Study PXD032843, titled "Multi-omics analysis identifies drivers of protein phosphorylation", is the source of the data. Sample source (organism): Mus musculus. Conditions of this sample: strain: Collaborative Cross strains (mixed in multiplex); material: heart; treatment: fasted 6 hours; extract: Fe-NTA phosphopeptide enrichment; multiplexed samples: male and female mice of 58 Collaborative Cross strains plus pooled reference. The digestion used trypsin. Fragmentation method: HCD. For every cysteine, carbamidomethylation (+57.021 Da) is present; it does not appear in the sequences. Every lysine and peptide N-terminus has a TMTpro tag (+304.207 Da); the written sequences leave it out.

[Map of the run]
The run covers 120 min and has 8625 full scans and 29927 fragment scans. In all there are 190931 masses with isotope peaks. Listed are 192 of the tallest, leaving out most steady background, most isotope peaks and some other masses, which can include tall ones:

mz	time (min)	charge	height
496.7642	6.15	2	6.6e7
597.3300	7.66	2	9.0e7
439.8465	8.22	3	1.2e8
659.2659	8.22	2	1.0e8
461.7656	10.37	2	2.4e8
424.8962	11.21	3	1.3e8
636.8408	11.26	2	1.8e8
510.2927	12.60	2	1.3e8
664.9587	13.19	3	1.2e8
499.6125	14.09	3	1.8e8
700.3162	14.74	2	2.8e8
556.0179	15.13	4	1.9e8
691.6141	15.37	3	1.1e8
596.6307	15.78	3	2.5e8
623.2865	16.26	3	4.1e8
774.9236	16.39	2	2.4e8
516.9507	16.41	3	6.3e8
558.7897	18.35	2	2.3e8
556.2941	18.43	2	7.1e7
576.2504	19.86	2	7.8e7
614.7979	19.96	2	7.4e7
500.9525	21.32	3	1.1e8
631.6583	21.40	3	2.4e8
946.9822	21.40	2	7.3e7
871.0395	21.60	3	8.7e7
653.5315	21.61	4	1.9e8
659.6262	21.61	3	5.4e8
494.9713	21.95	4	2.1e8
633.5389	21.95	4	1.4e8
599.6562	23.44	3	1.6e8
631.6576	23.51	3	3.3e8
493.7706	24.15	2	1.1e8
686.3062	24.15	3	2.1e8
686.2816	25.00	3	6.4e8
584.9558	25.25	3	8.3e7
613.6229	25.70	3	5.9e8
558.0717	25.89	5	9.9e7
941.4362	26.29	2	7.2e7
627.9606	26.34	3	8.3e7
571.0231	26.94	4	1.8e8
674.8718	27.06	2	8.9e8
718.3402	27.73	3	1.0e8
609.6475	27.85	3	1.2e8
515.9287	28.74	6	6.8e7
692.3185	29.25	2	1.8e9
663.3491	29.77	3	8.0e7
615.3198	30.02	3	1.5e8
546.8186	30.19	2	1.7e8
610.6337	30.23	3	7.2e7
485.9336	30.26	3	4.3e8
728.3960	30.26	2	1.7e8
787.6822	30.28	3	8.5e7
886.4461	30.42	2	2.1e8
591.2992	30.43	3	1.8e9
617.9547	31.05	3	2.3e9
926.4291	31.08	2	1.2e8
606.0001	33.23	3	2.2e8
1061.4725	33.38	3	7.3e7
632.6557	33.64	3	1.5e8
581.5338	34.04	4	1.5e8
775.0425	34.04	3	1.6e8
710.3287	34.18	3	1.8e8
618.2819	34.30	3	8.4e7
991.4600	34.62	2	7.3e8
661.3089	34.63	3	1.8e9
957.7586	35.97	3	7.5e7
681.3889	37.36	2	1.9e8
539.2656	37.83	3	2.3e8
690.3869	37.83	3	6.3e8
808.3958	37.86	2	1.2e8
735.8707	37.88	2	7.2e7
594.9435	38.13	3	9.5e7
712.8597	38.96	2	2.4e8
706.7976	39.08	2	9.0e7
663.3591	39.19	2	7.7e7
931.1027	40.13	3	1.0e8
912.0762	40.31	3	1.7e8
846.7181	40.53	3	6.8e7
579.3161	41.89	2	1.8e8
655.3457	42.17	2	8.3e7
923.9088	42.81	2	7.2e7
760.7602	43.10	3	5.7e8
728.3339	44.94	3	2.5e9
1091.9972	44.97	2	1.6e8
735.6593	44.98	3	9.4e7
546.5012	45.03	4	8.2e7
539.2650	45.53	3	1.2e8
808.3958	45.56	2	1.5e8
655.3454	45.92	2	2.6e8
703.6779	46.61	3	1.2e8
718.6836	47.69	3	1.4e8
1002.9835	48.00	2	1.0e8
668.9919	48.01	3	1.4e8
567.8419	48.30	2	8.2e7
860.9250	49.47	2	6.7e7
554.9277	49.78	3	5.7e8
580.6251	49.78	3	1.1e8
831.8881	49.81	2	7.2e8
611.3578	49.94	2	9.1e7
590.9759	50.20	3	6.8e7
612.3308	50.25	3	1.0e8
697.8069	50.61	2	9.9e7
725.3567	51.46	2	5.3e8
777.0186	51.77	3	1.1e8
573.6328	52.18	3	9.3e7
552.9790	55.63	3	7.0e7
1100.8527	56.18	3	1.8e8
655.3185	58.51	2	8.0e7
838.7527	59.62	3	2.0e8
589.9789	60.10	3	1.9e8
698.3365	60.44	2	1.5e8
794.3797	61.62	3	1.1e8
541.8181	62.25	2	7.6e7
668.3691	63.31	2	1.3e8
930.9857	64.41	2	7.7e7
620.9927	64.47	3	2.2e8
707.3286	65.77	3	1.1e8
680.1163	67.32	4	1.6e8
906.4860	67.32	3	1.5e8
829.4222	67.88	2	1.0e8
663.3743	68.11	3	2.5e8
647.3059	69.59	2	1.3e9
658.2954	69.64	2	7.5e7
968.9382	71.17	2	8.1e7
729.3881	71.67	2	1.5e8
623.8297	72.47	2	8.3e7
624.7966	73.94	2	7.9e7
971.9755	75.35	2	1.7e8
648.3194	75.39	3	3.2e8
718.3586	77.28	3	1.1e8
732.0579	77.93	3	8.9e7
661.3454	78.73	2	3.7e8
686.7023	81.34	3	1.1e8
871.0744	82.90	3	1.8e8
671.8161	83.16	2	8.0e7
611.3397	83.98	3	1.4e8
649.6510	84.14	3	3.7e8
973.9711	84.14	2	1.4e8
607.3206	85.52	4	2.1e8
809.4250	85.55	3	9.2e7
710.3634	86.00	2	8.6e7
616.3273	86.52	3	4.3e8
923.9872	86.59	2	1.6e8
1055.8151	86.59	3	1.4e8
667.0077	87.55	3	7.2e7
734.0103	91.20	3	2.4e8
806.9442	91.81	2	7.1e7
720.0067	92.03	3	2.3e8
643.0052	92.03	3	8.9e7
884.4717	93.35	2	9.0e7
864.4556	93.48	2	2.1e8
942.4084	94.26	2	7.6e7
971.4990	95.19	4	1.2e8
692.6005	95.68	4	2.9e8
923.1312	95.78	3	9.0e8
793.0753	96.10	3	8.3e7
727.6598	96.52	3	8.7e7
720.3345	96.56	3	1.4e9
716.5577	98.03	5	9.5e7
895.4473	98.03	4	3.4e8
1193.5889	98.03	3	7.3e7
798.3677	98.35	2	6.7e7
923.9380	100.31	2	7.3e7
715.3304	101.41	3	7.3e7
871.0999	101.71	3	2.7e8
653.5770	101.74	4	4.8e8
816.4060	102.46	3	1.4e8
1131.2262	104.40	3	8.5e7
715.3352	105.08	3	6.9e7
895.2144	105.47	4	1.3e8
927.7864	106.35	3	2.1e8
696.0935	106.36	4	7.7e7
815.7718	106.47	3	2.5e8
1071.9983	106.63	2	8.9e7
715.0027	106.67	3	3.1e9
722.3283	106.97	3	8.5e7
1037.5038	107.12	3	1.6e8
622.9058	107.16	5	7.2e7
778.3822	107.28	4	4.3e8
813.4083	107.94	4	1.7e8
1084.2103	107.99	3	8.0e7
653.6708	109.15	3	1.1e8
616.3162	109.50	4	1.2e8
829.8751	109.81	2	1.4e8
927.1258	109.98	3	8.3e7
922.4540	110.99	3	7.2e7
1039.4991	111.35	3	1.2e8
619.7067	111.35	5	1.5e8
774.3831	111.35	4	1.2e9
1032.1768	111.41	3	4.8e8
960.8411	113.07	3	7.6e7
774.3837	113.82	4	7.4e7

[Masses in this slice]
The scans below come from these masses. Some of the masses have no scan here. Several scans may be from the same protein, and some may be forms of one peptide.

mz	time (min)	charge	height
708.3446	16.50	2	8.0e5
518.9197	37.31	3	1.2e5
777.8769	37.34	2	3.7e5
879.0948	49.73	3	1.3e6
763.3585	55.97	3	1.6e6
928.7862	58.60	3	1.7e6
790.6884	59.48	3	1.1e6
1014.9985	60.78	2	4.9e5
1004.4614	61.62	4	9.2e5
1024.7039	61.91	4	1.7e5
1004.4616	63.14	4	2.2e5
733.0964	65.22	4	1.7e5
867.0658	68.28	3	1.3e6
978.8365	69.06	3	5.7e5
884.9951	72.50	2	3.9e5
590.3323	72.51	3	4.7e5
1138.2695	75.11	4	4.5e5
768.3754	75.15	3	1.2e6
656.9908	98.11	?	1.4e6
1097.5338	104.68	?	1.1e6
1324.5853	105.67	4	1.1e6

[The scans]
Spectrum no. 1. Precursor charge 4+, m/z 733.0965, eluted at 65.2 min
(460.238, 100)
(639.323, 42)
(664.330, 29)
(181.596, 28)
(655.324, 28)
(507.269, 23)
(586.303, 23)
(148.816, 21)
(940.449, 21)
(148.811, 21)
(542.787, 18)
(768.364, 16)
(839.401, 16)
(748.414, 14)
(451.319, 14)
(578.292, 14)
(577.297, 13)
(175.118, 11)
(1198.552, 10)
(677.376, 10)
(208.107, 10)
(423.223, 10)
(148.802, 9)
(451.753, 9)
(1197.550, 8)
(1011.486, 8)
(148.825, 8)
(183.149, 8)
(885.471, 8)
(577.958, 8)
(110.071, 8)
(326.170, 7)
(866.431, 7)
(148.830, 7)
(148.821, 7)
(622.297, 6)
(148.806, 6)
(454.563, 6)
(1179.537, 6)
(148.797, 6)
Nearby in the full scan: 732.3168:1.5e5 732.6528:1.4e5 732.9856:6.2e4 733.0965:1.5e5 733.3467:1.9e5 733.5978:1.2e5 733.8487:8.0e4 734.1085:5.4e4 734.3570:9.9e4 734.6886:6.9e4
Peptide call: ETAAAHQASSS[Phospho]PPIDAATAEPYGFR (75%); ETAAAHQASS[Phospho]SPPIDAATAEPYGFR (15%); ETAAAHQAS[Phospho]SSPPIDAATAEPYGFR (10%)
From: Microtubule-associated protein 1B (Map1b, P14873)
Fragment ions, assuming the first:
(460.238, 100) none
(639.323, 42) y5
(664.330, 29) b11-H3PO4++
(181.596, 28) y3-NH3++
(655.324, 28) none
(507.269, 23) b7++
(586.303, 23) b9++
(148.816, 21) none
(940.449, 21) y8
(148.811, 21) none
(542.787, 18) b8++
(768.364, 16) y6
(839.401, 16) y7
(748.414, 14) b5
(451.319, 14) none
(578.292, 14) none
(577.297, 13) b9-H2O++
(175.118, 11) y1
(1198.552, 10) y11 13C
(677.376, 10) b4
(208.107, 10) none
(423.223, 10) internal PPID
(148.802, 9) none
(451.753, 9) none
(1197.550, 8) y11
(1011.486, 8) y9
(148.825, 8) none
(183.149, 8) none
(885.471, 8) b6
(577.958, 8) none
(110.071, 8) immonium H
(326.170, 7) internal PID
(866.431, 7) none
(148.830, 7) none
(148.821, 7) none
(622.297, 6) y5-NH3
(148.806, 6) none
(454.563, 6) none
(1179.537, 6) y11-H2O
(148.797, 6) none

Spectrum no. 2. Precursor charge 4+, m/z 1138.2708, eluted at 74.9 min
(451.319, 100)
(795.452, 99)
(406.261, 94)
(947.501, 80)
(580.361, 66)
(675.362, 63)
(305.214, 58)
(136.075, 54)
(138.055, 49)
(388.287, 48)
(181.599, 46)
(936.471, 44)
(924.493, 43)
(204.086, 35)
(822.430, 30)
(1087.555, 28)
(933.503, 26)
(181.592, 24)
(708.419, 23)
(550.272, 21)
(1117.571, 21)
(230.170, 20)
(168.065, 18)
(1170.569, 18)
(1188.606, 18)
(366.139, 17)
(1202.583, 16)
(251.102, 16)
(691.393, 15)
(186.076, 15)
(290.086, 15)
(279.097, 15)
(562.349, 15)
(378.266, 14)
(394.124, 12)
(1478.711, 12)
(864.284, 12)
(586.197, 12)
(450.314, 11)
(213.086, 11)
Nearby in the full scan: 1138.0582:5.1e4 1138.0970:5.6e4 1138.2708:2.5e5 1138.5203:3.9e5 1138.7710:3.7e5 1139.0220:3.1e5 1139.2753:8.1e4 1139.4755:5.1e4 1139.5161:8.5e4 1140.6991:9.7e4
Peptide call: TPGDFNYAYQKPENAAGS[Phospho]PDEEDYDYESQEK (95%)
From: Microtubule-associated protein 1B (Map1b, P14873)
Fragment ions:
(451.319, 100) y1
(795.452, 99) y4
(406.261, 94) b1
(947.501, 80) b11++
(580.361, 66) y2
(675.362, 63) b4
(305.214, 58) intact tag
(136.075, 54) immonium Y
(138.055, 49) none
(388.287, 48) none
(181.599, 46) none
(936.471, 44) b6
(924.493, 43) y5
(204.086, 35) none
(822.430, 30) b5
(1087.555, 28) y6
(933.503, 26) none
(181.592, 24) none
(708.419, 23) y3
(550.272, 21) none
(1117.571, 21) b14++
(230.170, 20) none
(168.065, 18) none
(1170.569, 18) b8
(1188.606, 18) b16++
(366.139, 17) none
(1202.583, 16) y7
(251.102, 16) internal DY-CO
(691.393, 15) y3-NH3
(186.076, 15) none
(290.086, 15) none
(279.097, 15) internal DY
(562.349, 15) y2-H2O
(378.266, 14) a1
(394.124, 12) internal DYD
(1478.711, 12) none
(864.284, 12) none
(586.197, 12) internal PDEED
(450.314, 11) none
(213.086, 11) internal PD

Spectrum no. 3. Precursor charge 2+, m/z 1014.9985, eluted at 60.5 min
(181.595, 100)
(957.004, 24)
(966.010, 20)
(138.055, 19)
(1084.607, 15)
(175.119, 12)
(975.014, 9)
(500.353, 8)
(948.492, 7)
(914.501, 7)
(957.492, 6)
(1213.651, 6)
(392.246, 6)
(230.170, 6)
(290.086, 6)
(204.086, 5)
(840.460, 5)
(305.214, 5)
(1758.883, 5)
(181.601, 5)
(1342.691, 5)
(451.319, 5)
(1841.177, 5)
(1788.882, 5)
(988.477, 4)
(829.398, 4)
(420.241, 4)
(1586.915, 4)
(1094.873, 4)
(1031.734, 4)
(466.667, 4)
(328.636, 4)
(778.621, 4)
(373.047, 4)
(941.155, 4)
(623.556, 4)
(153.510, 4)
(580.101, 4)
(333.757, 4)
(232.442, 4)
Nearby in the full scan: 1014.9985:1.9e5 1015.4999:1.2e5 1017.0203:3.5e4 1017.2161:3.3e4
Peptide call: SS[Phospho]QEEGIGNNEVILR (95%)
From: Apolipoprotein N (Apon, G3X9D6)
Fragment ions:
(181.595, 100) none
(957.004, 24) none
(966.010, 20) parent-H3PO4++
(138.055, 19) none
(1084.607, 15) y10
(175.119, 12) y1
(975.014, 9) none
(500.353, 8) y4
(948.492, 7) none
(914.501, 7) y8
(957.492, 6) none
(1213.651, 6) y11
(392.246, 6) b1
(230.170, 6) none
(290.086, 6) none
(204.086, 5) none
(840.460, 5) y7-NH3
(305.214, 5) intact tag
(1758.883, 5) none
(181.601, 5) none
(1342.691, 5) y12
(451.319, 5) none
(1841.177, 5) none
(1788.882, 5) none
(988.477, 4) none
(829.398, 4) none
(420.241, 4) y7-H2O++
(1586.915, 4) none
(1094.873, 4) none
(1031.734, 4) none
(466.667, 4) none
(328.636, 4) none
(778.621, 4) none
(373.047, 4) none
(941.155, 4) none
(623.556, 4) none
(153.510, 4) none
(580.101, 4) none
(333.757, 4) none
(232.442, 4) none

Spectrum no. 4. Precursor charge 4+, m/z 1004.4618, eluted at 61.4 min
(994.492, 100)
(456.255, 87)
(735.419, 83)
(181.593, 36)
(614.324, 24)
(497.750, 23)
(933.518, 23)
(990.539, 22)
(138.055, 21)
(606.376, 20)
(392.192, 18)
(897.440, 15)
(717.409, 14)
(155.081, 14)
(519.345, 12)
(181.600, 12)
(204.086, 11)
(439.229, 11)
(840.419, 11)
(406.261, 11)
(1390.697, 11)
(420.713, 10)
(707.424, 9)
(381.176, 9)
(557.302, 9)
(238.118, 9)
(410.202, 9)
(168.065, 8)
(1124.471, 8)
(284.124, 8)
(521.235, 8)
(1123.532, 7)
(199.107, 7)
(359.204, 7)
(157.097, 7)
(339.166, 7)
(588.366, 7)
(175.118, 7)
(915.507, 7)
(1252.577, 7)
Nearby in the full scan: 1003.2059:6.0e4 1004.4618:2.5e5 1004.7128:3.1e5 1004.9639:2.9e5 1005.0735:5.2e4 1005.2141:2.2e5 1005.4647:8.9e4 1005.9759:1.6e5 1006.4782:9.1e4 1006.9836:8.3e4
Peptide call: TLSEPTGPSESPGPSAPTGPVS[Phospho]DTEEEPGPEGTPPSR (25%); TLSEPTGPSESPGPS[Phospho]APTGPVSDTEEEPGPEGTPPSR (25%); TLSEPTGPSESPGPSAPT[Phospho]GPVSDTEEEPGPEGTPPSR (10%); TLSEPTGPSESPGPSAPTGPVSDT[Phospho]EEEPGPEGTPPSR (10%)
From: Caskin-2 (Caskin2, Q8VHK1), if the peptide is right
Fragment ions, assuming the first:
(994.492, 100) y10
(456.255, 87) y4
(735.419, 83) b4
(181.593, 36) none
(614.324, 24) y6
(497.750, 23) y10++
(933.518, 23) b6
(990.539, 22) b7
(138.055, 21) none
(606.376, 20) b3
(392.192, 18) none
(897.440, 15) y9
(717.409, 14) b4-H2O
(155.081, 14) internal GP
(519.345, 12) b2
(181.600, 12) none
(204.086, 11) none
(439.229, 11) y4-NH3
(840.419, 11) y8
(406.261, 11) b1
(1390.697, 11) b11
(420.713, 10) y8++
(707.424, 9) a4
(381.176, 9) internal EPGP
(557.302, 9) y5
(238.118, 9) none
(410.202, 9) internal PGPSA
(168.065, 8) none
(1124.471, 8) none
(284.124, 8) internal EPG
(521.235, 8) none
(1123.532, 7) y11
(199.107, 7) internal PT
(359.204, 7) y3
(157.097, 7) none
(339.166, 7) internal SPGP
(588.366, 7) b3-H2O
(175.118, 7) y1
(915.507, 7) b6-H2O
(1252.577, 7) y12

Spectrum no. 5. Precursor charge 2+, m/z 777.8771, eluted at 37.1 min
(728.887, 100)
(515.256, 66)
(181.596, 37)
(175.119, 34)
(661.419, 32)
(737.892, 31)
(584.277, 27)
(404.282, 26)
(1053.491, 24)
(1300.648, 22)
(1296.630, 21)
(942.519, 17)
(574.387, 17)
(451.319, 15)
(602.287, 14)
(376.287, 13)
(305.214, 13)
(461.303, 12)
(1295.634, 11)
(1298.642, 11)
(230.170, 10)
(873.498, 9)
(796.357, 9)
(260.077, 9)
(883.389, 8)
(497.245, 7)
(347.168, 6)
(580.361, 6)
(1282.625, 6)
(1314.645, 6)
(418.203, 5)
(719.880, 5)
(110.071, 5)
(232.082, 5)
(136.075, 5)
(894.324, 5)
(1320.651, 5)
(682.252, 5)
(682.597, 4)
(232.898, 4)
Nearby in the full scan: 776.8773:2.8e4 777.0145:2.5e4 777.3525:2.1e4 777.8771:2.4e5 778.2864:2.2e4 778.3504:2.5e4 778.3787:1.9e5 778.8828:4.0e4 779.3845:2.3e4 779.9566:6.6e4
Peptide call: VGLSPDS[Phospho]PAGDR (99%)
From: Caskin-2 (Caskin2, Q8VHK1)
Fragment ions:
(728.887, 100) parent-H3PO4++
(515.256, 66) y5
(181.596, 37) none
(175.119, 34) y1
(661.419, 32) b4
(737.892, 31) none
(584.277, 27) y6-H3PO4
(404.282, 26) b1
(1053.491, 24) y11-H3PO4
(1300.648, 22) none
(1296.630, 21) none
(942.519, 17) b7-H3PO4
(574.387, 17) b3
(451.319, 15) none
(602.287, 14) none
(376.287, 13) a1
(305.214, 13) intact tag
(461.303, 12) b2
(1295.634, 11) none
(1298.642, 11) none
(230.170, 10) none
(873.498, 9) b6
(796.357, 9) y8-H3PO4
(260.077, 9) none
(883.389, 8) y9-H3PO4
(497.245, 7) y5-H2O
(347.168, 6) y3
(580.361, 6) none
(1282.625, 6) none
(1314.645, 6) none
(418.203, 5) y4
(719.880, 5) none
(110.071, 5) none
(232.082, 5) none
(136.075, 5) none
(894.324, 5) y8
(1320.651, 5) none
(682.252, 5) y6
(682.597, 4) none
(232.898, 4) none

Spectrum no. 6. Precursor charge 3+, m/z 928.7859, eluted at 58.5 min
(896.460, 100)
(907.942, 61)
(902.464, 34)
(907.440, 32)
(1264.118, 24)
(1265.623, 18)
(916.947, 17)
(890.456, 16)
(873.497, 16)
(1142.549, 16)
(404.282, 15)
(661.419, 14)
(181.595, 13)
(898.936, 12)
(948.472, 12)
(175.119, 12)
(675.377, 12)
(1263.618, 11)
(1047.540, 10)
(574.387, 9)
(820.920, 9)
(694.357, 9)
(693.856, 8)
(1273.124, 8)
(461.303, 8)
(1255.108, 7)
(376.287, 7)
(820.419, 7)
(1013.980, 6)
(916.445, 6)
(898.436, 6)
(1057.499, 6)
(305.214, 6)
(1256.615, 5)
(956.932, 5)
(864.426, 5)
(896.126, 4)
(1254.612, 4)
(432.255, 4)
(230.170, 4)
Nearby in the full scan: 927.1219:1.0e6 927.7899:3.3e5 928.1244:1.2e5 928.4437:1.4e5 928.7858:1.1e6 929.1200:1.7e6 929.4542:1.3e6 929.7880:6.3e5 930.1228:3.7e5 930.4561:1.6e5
Relative to scan 5, the neutral mass is about 1229.60 Da heavier. The peaks in common include that scan's b1, b2, b3, b4, b6 and y1.
Peptide call: VGLSPDSPAGDRNS[Phospho]VGSEGSVGSIR (75%); VGLSPDS[Phospho]PAGDRNSVGSEGSVGSIR (15%)
From: Caskin-2 (Caskin2, Q8VHK1)
Fragment ions, assuming the first:
(896.460, 100) none
(907.942, 61) y19-H3PO4++ 13C
(902.464, 34) none
(907.440, 32) y19-H3PO4++
(1264.118, 24) none
(1265.623, 18) none
(916.947, 17) none
(890.456, 16) none
(873.497, 16) b6
(1142.549, 16) none
(404.282, 15) b1
(661.419, 14) b4
(181.595, 13) none
(898.936, 12) none
(948.472, 12) y10
(175.119, 12) y1
(675.377, 12) y7
(1263.618, 11) none
(1047.540, 10) y11
(574.387, 9) b3
(820.920, 9) b14-H3PO4++ 13C
(694.357, 9) y14-H3PO4++ 13C
(693.856, 8) y14-H3PO4++
(1273.124, 8) none
(461.303, 8) b2
(1255.108, 7) none
(376.287, 7) a1
(820.419, 7) b14-H3PO4++
(1013.980, 6) none
(916.445, 6) none
(898.436, 6) none
(1057.499, 6) none
(305.214, 6) intact tag
(1256.615, 5) none
(956.932, 5) none
(864.426, 5) none
(896.126, 4) parent-H3PO4+++
(1254.612, 4) none
(432.255, 4) y4
(230.170, 4) none

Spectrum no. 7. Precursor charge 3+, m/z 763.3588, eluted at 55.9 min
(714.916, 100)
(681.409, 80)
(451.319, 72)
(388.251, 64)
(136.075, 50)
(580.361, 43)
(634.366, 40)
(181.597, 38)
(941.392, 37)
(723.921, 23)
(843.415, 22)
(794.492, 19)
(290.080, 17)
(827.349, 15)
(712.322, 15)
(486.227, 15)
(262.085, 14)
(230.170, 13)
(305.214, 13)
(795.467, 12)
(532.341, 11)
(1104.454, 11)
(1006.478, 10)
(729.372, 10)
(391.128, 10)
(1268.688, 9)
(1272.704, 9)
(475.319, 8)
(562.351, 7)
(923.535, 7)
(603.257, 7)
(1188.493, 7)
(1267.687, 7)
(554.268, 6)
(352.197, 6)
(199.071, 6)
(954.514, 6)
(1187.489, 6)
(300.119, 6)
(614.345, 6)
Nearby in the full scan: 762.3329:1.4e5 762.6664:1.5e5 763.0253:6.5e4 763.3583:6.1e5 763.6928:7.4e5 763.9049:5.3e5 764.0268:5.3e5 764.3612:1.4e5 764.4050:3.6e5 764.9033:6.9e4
Peptide call: T[Phospho]PEDGGYTCEITEK (99%)
From: Microtubule-associated protein 1B (Map1b, P14873)
Fragment ions:
(714.916, 100) none
(681.409, 80) y3
(451.319, 72) y1
(388.251, 64) none
(136.075, 50) immonium Y
(580.361, 43) y2
(634.366, 40) none
(181.597, 38) none
(941.392, 37) b6
(723.921, 23) none
(843.415, 22) b6-H3PO4
(794.492, 19) y4
(290.080, 17) internal CE
(827.349, 15) b4
(712.322, 15) b3
(486.227, 15) b1
(262.085, 14) internal TC
(230.170, 13) none
(305.214, 13) intact tag
(795.467, 12) none
(532.341, 11) none
(1104.454, 11) b7
(1006.478, 10) b7-H3PO4
(729.372, 10) b4-H3PO4
(391.128, 10) internal TCE
(1268.688, 9) none
(1272.704, 9) none
(475.319, 8) none
(562.351, 7) y2-H2O
(923.535, 7) y5
(603.257, 7) none
(1188.493, 7) b8-H2O 13C
(1267.687, 7) none
(554.268, 6) none
(352.197, 6) none
(199.071, 6) none
(954.514, 6) none
(1187.489, 6) b8-H2O
(300.119, 6) none
(614.345, 6) b3-H3PO4

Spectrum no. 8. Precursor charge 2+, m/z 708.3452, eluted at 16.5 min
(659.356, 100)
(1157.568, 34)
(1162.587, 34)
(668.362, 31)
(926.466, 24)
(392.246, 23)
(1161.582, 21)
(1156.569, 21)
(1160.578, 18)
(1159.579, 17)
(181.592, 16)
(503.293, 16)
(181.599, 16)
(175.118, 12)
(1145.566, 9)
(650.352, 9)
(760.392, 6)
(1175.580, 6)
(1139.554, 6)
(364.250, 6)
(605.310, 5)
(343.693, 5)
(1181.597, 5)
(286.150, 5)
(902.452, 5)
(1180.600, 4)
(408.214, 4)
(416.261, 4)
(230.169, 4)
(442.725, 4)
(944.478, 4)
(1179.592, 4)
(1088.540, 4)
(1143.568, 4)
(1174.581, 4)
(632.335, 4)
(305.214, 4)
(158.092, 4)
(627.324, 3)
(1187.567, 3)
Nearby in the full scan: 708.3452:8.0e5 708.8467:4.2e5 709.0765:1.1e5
Peptide call: SPS[Phospho]QESIGAR (70%); S[Phospho]PSQESIGAR (30%)
From: Caskin-2 (Caskin2, Q8VHK1)
Fragment ions, assuming the first:
(659.356, 100) parent-H3PO4++
(1157.568, 34) none
(1162.587, 34) none
(668.362, 31) none
(926.466, 24) y9-H3PO4
(392.246, 23) b1
(1161.582, 21) none
(1156.569, 21) none
(1160.578, 18) none
(1159.579, 17) none
(181.592, 16) none
(503.293, 16) y5
(181.599, 16) none
(175.118, 12) y1
(1145.566, 9) none
(650.352, 9) none
(760.392, 6) y7
(1175.580, 6) none
(1139.554, 6) none
(364.250, 6) a1
(605.310, 5) none
(343.693, 5) none
(1181.597, 5) none
(286.150, 5) y3-NH3
(902.452, 5) b6-H3PO4
(1180.600, 4) none
(408.214, 4) none
(416.261, 4) y4
(230.169, 4) none
(442.725, 4) none
(944.478, 4) none
(1179.592, 4) none
(1088.540, 4) none
(1143.568, 4) none
(1174.581, 4) none
(632.335, 4) y6
(305.214, 4) intact tag
(158.092, 4) y1-NH3
(627.324, 3) none
(1187.567, 3) none

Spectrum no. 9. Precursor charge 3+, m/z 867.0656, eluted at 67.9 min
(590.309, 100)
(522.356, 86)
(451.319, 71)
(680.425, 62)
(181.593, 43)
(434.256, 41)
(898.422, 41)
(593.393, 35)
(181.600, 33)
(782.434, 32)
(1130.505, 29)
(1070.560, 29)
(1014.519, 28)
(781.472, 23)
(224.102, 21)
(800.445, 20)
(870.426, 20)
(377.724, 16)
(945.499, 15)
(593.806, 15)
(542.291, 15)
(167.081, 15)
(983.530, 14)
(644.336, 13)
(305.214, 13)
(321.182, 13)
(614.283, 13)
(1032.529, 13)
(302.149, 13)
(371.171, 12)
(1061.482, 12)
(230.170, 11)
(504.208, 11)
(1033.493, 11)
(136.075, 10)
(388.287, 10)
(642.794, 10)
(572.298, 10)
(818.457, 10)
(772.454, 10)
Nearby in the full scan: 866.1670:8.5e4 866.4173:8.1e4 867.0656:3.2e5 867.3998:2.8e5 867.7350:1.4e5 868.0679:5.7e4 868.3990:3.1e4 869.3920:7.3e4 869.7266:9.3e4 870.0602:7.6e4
Peptide call: ESS[Phospho]PLYS[Phospho]PGFSDSTSAAK (90%); ES[Phospho]SPLYS[Phospho]PGFSDSTSAAK (10%)
From: Microtubule-associated protein 1B (Map1b, P14873)
Fragment ions, assuming the first:
(590.309, 100) b3-H3PO4
(522.356, 86) y2
(451.319, 71) y1
(680.425, 62) y4
(181.593, 43) none
(434.256, 41) b1
(898.422, 41) b5
(593.393, 35) y3
(181.600, 33) none
(782.434, 32) none
(1130.505, 29) b7-H3PO4
(1070.560, 29) y8
(1014.519, 28) none
(781.472, 23) y5
(224.102, 21) none
(800.445, 20) b5-H3PO4
(870.426, 20) a5
(377.724, 16) none
(945.499, 15) none
(593.806, 15) none
(542.291, 15) none
(167.081, 15) none
(983.530, 14) y7
(644.336, 13) none
(305.214, 13) intact tag
(321.182, 13) none
(614.283, 13) none
(1032.529, 13) none
(302.149, 13) internal PGF
(371.171, 12) none
(1061.482, 12) b6
(230.170, 11) none
(504.208, 11) internal PGFSD
(1033.493, 11) a6
(136.075, 10) immonium Y
(388.287, 10) none
(642.794, 10) none
(572.298, 10) none
(818.457, 10) none
(772.454, 10) none

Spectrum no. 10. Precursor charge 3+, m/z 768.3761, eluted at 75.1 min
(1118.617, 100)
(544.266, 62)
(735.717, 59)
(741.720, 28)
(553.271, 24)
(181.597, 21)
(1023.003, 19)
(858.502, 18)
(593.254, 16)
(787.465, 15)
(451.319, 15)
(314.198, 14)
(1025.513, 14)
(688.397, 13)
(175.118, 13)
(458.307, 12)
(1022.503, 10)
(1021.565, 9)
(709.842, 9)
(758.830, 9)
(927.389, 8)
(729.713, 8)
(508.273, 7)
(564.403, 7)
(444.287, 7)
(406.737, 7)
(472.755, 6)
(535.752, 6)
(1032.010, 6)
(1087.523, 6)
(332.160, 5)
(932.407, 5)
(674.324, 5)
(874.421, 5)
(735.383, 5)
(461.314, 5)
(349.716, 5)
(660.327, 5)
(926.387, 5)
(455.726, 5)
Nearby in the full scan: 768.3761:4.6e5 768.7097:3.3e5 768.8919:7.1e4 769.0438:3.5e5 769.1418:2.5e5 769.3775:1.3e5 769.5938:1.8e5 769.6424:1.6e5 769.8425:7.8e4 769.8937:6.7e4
Peptide call: RPS[Phospho]ANCDPYAVTEAIVR (99%)
From: Glutamine synthetase (Glul, P15105)
Fragment ions:
(1118.617, 100) y10
(544.266, 62) b7-H3PO4++
(735.717, 59) parent-H3PO4+++
(741.720, 28) none
(553.271, 24) none
(181.597, 21) none
(1023.003, 19) none
(858.502, 18) y8
(593.254, 16) b7++
(787.465, 15) y7
(451.319, 15) none
(314.198, 14) b3-H3PO4++
(1025.513, 14) none
(688.397, 13) y6
(175.118, 13) y1
(458.307, 12) y4
(1022.503, 10) none
(1021.565, 9) y9
(709.842, 9) b10-H3PO4++
(758.830, 9) b10++
(927.389, 8) none
(729.713, 8) none
(508.273, 7) none
(564.403, 7) none
(444.287, 7) none
(406.737, 7) b5-H3PO4++
(472.755, 6) none
(535.752, 6) none
(1032.010, 6) none
(1087.523, 6) b7-H3PO4
(332.160, 5) internal PYA
(932.407, 5) none
(674.324, 5) b9-H3PO4++
(874.421, 5) b13-H3PO4++
(735.383, 5) none
(461.314, 5) b1
(349.716, 5) b4-H3PO4++
(660.327, 5) none
(926.387, 5) none
(455.726, 5) b5++

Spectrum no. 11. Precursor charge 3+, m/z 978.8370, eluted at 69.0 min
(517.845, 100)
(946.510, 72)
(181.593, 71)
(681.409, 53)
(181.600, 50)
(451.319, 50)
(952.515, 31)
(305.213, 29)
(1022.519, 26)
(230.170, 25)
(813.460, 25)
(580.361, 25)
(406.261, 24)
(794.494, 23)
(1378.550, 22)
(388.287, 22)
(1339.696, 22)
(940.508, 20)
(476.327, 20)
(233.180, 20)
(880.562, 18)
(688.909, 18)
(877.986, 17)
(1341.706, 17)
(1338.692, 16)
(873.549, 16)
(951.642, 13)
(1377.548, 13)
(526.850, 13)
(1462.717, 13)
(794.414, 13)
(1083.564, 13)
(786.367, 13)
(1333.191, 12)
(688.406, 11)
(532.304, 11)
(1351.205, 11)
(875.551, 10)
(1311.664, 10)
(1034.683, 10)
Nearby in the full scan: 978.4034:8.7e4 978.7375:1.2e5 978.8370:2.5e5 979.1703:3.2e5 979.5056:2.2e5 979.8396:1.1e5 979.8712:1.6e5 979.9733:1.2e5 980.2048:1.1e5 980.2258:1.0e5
Against scan 7, the neutral mass is about 646.43 Da heavier. Recurring here: that scan's y1, y2, y3 and y4.
Peptide call: TIKT[Phospho]PEDGGYTCEITEK (99%)
From: Microtubule-associated protein 1B (Map1b, P14873)
Fragment ions:
(517.845, 100) b4-H3PO4++
(946.510, 72) none
(181.593, 71) none
(681.409, 53) y3
(181.600, 50) none
(451.319, 50) y1
(952.515, 31) none
(305.213, 29) intact tag
(1022.519, 26) none
(230.170, 25) none
(813.460, 25) none
(580.361, 25) y2
(406.261, 24) b1
(794.494, 23) y4
(1378.550, 22) none
(388.287, 22) none
(1339.696, 22) none
(940.508, 20) none
(476.327, 20) b3++
(233.180, 20) none
(880.562, 18) none
(688.909, 18) b7-H3PO4++ 13C
(877.986, 17) none
(1341.706, 17) none
(1338.692, 16) none
(873.549, 16) none
(951.642, 13) b3
(1377.548, 13) none
(526.850, 13) none
(1462.717, 13) none
(794.414, 13) b9++
(1083.564, 13) y6
(786.367, 13) none
(1333.191, 12) none
(688.406, 11) b7-H3PO4++
(532.304, 11) none
(1351.205, 11) none
(875.551, 10) none
(1311.664, 10) none
(1034.683, 10) b4-H3PO4

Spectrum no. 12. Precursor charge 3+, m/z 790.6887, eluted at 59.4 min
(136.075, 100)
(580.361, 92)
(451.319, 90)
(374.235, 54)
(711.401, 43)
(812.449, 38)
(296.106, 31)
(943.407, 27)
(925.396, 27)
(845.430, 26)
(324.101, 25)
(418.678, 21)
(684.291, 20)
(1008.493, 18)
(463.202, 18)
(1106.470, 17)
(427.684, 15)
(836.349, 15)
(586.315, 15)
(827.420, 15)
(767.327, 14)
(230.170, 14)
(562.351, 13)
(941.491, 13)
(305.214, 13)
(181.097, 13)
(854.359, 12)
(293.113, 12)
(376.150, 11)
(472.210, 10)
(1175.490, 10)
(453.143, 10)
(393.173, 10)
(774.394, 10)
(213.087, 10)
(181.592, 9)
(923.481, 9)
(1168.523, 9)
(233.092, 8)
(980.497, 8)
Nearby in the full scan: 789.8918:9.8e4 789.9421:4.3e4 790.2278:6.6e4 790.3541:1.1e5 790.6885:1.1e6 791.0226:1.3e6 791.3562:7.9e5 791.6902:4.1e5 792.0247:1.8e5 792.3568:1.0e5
Peptide call: S[Phospho]PDTSAYCYETMEK (99%)
From: Microtubule-associated protein 1B (Map1b, P14873)
Fragment ions:
(136.075, 100) immonium Y
(580.361, 92) y2
(451.319, 90) y1
(374.235, 54) none
(711.401, 43) y3
(812.449, 38) y4
(296.106, 31) internal YC-CO
(943.407, 27) b6
(925.396, 27) b6-H2O
(845.430, 26) b6-H3PO4
(324.101, 25) internal YC
(418.678, 21) none
(684.291, 20) b3
(1008.493, 18) b7-H3PO4
(463.202, 18) none
(1106.470, 17) b7
(427.684, 15) none
(836.349, 15) none
(586.315, 15) b3-H3PO4
(827.420, 15) none
(767.327, 14) b4-H2O
(230.170, 14) none
(562.351, 13) y2-H2O
(941.491, 13) y5
(305.214, 13) intact tag
(181.097, 13) none
(854.359, 12) b5-H2O
(293.113, 12) internal YE
(376.150, 11) none
(472.210, 10) b1
(1175.490, 10) none
(453.143, 10) internal CYE
(393.173, 10) none
(774.394, 10) b5-H3PO4
(213.087, 10) internal PD
(181.592, 9) none
(923.481, 9) y5-H2O
(1168.523, 9) b8-H3PO4
(233.092, 8) none
(980.497, 8) none

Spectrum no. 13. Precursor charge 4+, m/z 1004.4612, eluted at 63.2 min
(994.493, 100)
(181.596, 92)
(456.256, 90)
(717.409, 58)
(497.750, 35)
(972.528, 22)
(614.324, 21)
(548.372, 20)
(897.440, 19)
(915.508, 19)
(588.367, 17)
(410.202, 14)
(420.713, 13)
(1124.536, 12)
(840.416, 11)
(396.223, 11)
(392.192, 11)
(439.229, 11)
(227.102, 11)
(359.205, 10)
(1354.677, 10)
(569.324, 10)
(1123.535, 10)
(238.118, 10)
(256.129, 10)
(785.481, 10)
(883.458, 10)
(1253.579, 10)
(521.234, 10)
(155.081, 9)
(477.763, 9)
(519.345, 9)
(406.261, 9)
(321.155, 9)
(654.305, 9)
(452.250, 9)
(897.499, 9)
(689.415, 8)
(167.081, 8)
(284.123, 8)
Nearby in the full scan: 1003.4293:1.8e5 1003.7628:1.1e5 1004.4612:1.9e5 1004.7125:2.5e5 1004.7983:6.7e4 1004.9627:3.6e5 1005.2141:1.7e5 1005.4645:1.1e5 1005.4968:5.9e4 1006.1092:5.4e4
Peptide call: TLS[Phospho]EPTGPSESPGPSAPTGPVSDTEEEPGPEGTPPSR (85%)
From: Caskin-2 (Caskin2, Q8VHK1)
Fragment ions:
(994.493, 100) y10
(181.596, 92) none
(456.256, 90) y4
(717.409, 58) b4-H3PO4
(497.750, 35) y10++
(972.528, 22) b7-H3PO4
(614.324, 21) y6
(548.372, 20) none
(897.440, 19) y9
(915.508, 19) b6-H3PO4
(588.367, 17) b3-H3PO4
(410.202, 14) internal PGPSA
(420.713, 13) y8++
(1124.536, 12) y11 13C
(840.416, 11) y8
(396.223, 11) none
(392.192, 11) none
(439.229, 11) y4-NH3
(227.102, 11) internal EP
(359.205, 10) y3
(1354.677, 10) none
(569.324, 10) none
(1123.535, 10) y11
(238.118, 10) internal PTG-H2O
(256.129, 10) internal PTG
(785.481, 10) none
(883.458, 10) none
(1253.579, 10) none
(521.234, 10) none
(155.081, 9) internal GP
(477.763, 9) none
(519.345, 9) b2
(406.261, 9) b1
(321.155, 9) none
(654.305, 9) none
(452.250, 9) internal PTGPV
(897.499, 9) none
(689.415, 8) none
(167.081, 8) none
(284.123, 8) internal EPG

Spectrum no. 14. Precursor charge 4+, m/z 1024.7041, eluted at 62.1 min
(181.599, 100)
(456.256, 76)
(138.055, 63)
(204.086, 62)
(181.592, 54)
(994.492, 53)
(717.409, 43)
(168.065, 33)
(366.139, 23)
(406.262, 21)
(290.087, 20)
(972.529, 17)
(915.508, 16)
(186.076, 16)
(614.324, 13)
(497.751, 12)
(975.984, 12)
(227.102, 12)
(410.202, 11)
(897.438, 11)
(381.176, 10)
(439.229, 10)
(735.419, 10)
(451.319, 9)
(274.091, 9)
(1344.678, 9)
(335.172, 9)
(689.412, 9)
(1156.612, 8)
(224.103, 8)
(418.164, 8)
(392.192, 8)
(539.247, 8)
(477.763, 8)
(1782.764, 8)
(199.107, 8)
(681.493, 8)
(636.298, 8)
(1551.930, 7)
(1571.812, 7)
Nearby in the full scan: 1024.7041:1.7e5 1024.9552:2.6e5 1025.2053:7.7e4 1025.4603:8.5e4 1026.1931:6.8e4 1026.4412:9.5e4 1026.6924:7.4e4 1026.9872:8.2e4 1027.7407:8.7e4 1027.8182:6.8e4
Peptide call: TLSEPT[Phospho]GPSES[Phospho]PGPSAPTGPVSDTEEEPGPEGTPPSR as its M+1 isotope (25%); TLS[Phospho]EPTGPSES[Phospho]PGPSAPTGPVSDTEEEPGPEGTPPSR as its M+1 isotope (10%); TLSEPTGPS[Phospho]ES[Phospho]PGPSAPTGPVSDTEEEPGPEGTPPSR as its M+1 isotope (5%); TLSEPTGPSES[Phospho]PGPSAPTGPVS[Phospho]DTEEEPGPEGTPPSR as its M+1 isotope (5%)
From: Caskin-2 (Caskin2, Q8VHK1), if the peptide is right
Fragment ions, assuming the first:
(181.599, 100) none
(456.256, 76) y4
(138.055, 63) none
(204.086, 62) none
(181.592, 54) none
(994.492, 53) y10
(717.409, 43) b4-H2O
(168.065, 33) none
(366.139, 23) none
(406.262, 21) b1
(290.087, 20) none
(972.529, 17) b7-H3PO4
(915.508, 16) b6-H3PO4
(186.076, 16) none
(614.324, 13) y6
(497.751, 12) y10++
(975.984, 12) none
(227.102, 12) none
(410.202, 11) internal PGPSA
(897.438, 11) y9
(381.176, 10) internal EPGP
(439.229, 10) y4-NH3
(735.419, 10) b4
(451.319, 9) none
(274.091, 9) none
(1344.678, 9) none
(335.172, 9) none
(689.412, 9) none
(1156.612, 8) b9-H3PO4
(224.103, 8) none
(418.164, 8) none
(392.192, 8) none
(539.247, 8) internal PGPEGT
(477.763, 8) none
(1782.764, 8) none
(199.107, 8) none
(681.493, 8) none
(636.298, 8) none
(1551.930, 7) none
(1571.812, 7) none

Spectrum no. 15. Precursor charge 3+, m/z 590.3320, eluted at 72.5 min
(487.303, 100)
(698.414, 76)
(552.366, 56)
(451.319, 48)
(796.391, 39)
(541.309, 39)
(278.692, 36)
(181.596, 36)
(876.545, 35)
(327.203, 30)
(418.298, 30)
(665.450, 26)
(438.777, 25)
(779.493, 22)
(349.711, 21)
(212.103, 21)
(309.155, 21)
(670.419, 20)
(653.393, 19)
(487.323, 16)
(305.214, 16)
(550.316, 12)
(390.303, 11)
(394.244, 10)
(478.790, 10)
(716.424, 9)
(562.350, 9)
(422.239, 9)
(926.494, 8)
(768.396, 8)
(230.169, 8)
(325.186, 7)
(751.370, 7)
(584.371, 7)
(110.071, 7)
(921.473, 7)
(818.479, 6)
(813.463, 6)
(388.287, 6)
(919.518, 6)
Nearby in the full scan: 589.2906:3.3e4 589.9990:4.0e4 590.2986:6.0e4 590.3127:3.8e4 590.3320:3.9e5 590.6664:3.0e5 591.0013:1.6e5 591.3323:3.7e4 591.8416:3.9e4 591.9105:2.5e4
Peptide call: LS[Phospho]PNPPNLTK (99%)
From: SWI/SNF-related matrix-associated actin-dependent regulator of chromatin subfamily A member 4 (Smarca4, Q3TKT4)
Fragment ions:
(487.303, 100) y6++
(698.414, 76) b4-H3PO4
(552.366, 56) y2
(451.319, 48) y1
(796.391, 39) b4
(541.309, 39) none
(278.692, 36) none
(181.596, 36) none
(876.545, 35) y5
(327.203, 30) none
(418.298, 30) b1
(665.450, 26) y3
(438.777, 25) y5++
(779.493, 22) y4
(349.711, 21) none
(212.103, 21) internal PN
(309.155, 21) internal PNP
(670.419, 20) none
(653.393, 19) none
(487.323, 16) b2-H3PO4
(305.214, 16) intact tag
(550.316, 12) none
(390.303, 11) a1
(394.244, 10) none
(478.790, 10) y6-NH3++
(716.424, 9) none
(562.350, 9) none
(422.239, 9) internal PPNL
(926.494, 8) none
(768.396, 8) a4
(230.169, 8) none
(325.186, 7) internal PNL
(751.370, 7) none
(584.371, 7) b3-H3PO4
(110.071, 7) none
(921.473, 7) none
(818.479, 6) none
(813.463, 6) none
(388.287, 6) none
(919.518, 6) none

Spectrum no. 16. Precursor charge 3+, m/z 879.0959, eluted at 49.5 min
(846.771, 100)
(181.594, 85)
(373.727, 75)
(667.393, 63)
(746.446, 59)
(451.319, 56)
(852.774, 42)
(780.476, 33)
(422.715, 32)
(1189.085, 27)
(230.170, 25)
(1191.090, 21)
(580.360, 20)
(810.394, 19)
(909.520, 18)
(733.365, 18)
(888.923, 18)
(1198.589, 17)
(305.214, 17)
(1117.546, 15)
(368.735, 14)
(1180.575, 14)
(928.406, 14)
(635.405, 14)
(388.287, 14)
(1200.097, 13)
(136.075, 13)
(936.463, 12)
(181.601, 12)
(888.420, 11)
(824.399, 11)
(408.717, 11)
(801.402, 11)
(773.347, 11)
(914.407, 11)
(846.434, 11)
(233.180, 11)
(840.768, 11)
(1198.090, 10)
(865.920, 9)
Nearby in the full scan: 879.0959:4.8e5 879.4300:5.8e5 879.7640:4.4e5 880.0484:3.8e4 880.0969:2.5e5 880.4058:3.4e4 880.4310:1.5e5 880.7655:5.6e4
Peptide call: TTRT[Phospho]PEEGGYSYEISEK (85%)
From: Microtubule-associated protein 1B (Map1b, P14873)
Fragment ions:
(846.771, 100) none
(181.594, 85) none
(373.727, 75) b4-H3PO4++
(667.393, 63) y3
(746.446, 59) b4-H3PO4
(451.319, 56) y1
(852.774, 42) none
(780.476, 33) y4
(422.715, 32) b4++
(1189.085, 27) none
(230.170, 25) none
(1191.090, 21) none
(580.360, 20) y2
(810.394, 19) none
(909.520, 18) y5
(733.365, 18) b11-H3PO4++
(888.923, 18) none
(1198.589, 17) none
(305.214, 17) intact tag
(1117.546, 15) none
(368.735, 14) none
(1180.575, 14) none
(928.406, 14) b13++
(635.405, 14) none
(388.287, 14) none
(1200.097, 13) none
(136.075, 13) immonium Y
(936.463, 12) none
(181.601, 12) none
(888.420, 11) none
(824.399, 11) none
(408.717, 11) none
(801.402, 11) none
(773.347, 11) b11-H2O++
(914.407, 11) none
(846.434, 11) parent-H3PO4+++
(233.180, 11) none
(840.768, 11) none
(1198.090, 10) none
(865.920, 9) none

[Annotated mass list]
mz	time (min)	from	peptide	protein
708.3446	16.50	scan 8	SPS[Phospho]QESIGAR (site uncertain)	Caskin2
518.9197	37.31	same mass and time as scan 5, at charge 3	VGLSPDS[Phospho]PAGDR	Caskin2
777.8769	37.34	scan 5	VGLSPDS[Phospho]PAGDR	Caskin2
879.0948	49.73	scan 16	TTRT[Phospho]PEEGGYSYEISEK	Map1b
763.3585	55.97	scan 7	T[Phospho]PEDGGYTCEITEK	Map1b
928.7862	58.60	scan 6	VGLSPDSPAGDRNS[Phospho]VGSEGSVGSIR (site uncertain)	Caskin2
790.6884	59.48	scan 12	S[Phospho]PDTSAYCYETMEK	Map1b
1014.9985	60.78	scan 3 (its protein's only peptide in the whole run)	SS[Phospho]QEEGIGNNEVILR	Apon (rests on one peptide)
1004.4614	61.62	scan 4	TLSEPTGPSESPGPSAPTGPVS[Phospho]DTEEEPGPEGTPPSR (only a guess)	Caskin2, if the peptide is right
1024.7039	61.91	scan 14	TLSEPT[Phospho]GPSES[Phospho]PGPSAPTGPVSDTEEEPGPEGTPPSR as its M+1 isotope (only a guess)	Caskin2, if the peptide is right
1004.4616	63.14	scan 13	TLS[Phospho]EPTGPSESPGPSAPTGPVSDTEEEPGPEGTPPSR	Caskin2
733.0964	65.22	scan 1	ETAAAHQASSS[Phospho]PPIDAATAEPYGFR (site uncertain)	Map1b
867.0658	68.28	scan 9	ESS[Phospho]PLYS[Phospho]PGFSDSTSAAK (site uncertain)	Map1b
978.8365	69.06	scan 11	TIKT[Phospho]PEDGGYTCEITEK	Map1b
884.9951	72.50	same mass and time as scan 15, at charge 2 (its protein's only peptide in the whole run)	LS[Phospho]PNPPNLTK	Smarca4 (rests on one peptide)
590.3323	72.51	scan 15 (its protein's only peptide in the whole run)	LS[Phospho]PNPPNLTK	Smarca4 (rests on one peptide)
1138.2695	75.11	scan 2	TPGDFNYAYQKPENAAGS[Phospho]PDEEDYDYESQEK	Map1b
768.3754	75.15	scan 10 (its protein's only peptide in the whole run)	RPS[Phospho]ANCDPYAVTEAIVR	Glul (rests on one peptide)
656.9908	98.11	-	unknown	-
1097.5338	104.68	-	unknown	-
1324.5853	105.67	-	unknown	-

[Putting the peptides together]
- Scans 1, 2, 7, 9, 11, 12 and 16: 7 peptides of Microtubule-associated protein 1B (Map1b, P14873). These scans cover residues 1787-1829, 1860-1890, 1925-1958 and 2030-2043 of its 2464 residues.
- Scans 5, 6, 8 and 13: 4 peptides of Caskin-2 (Caskin2, Q8VHK1). These scans cover residues 390-414, 694-703 and 902-938 of its 1201 residues. Scans 4 and 14 may belong here too.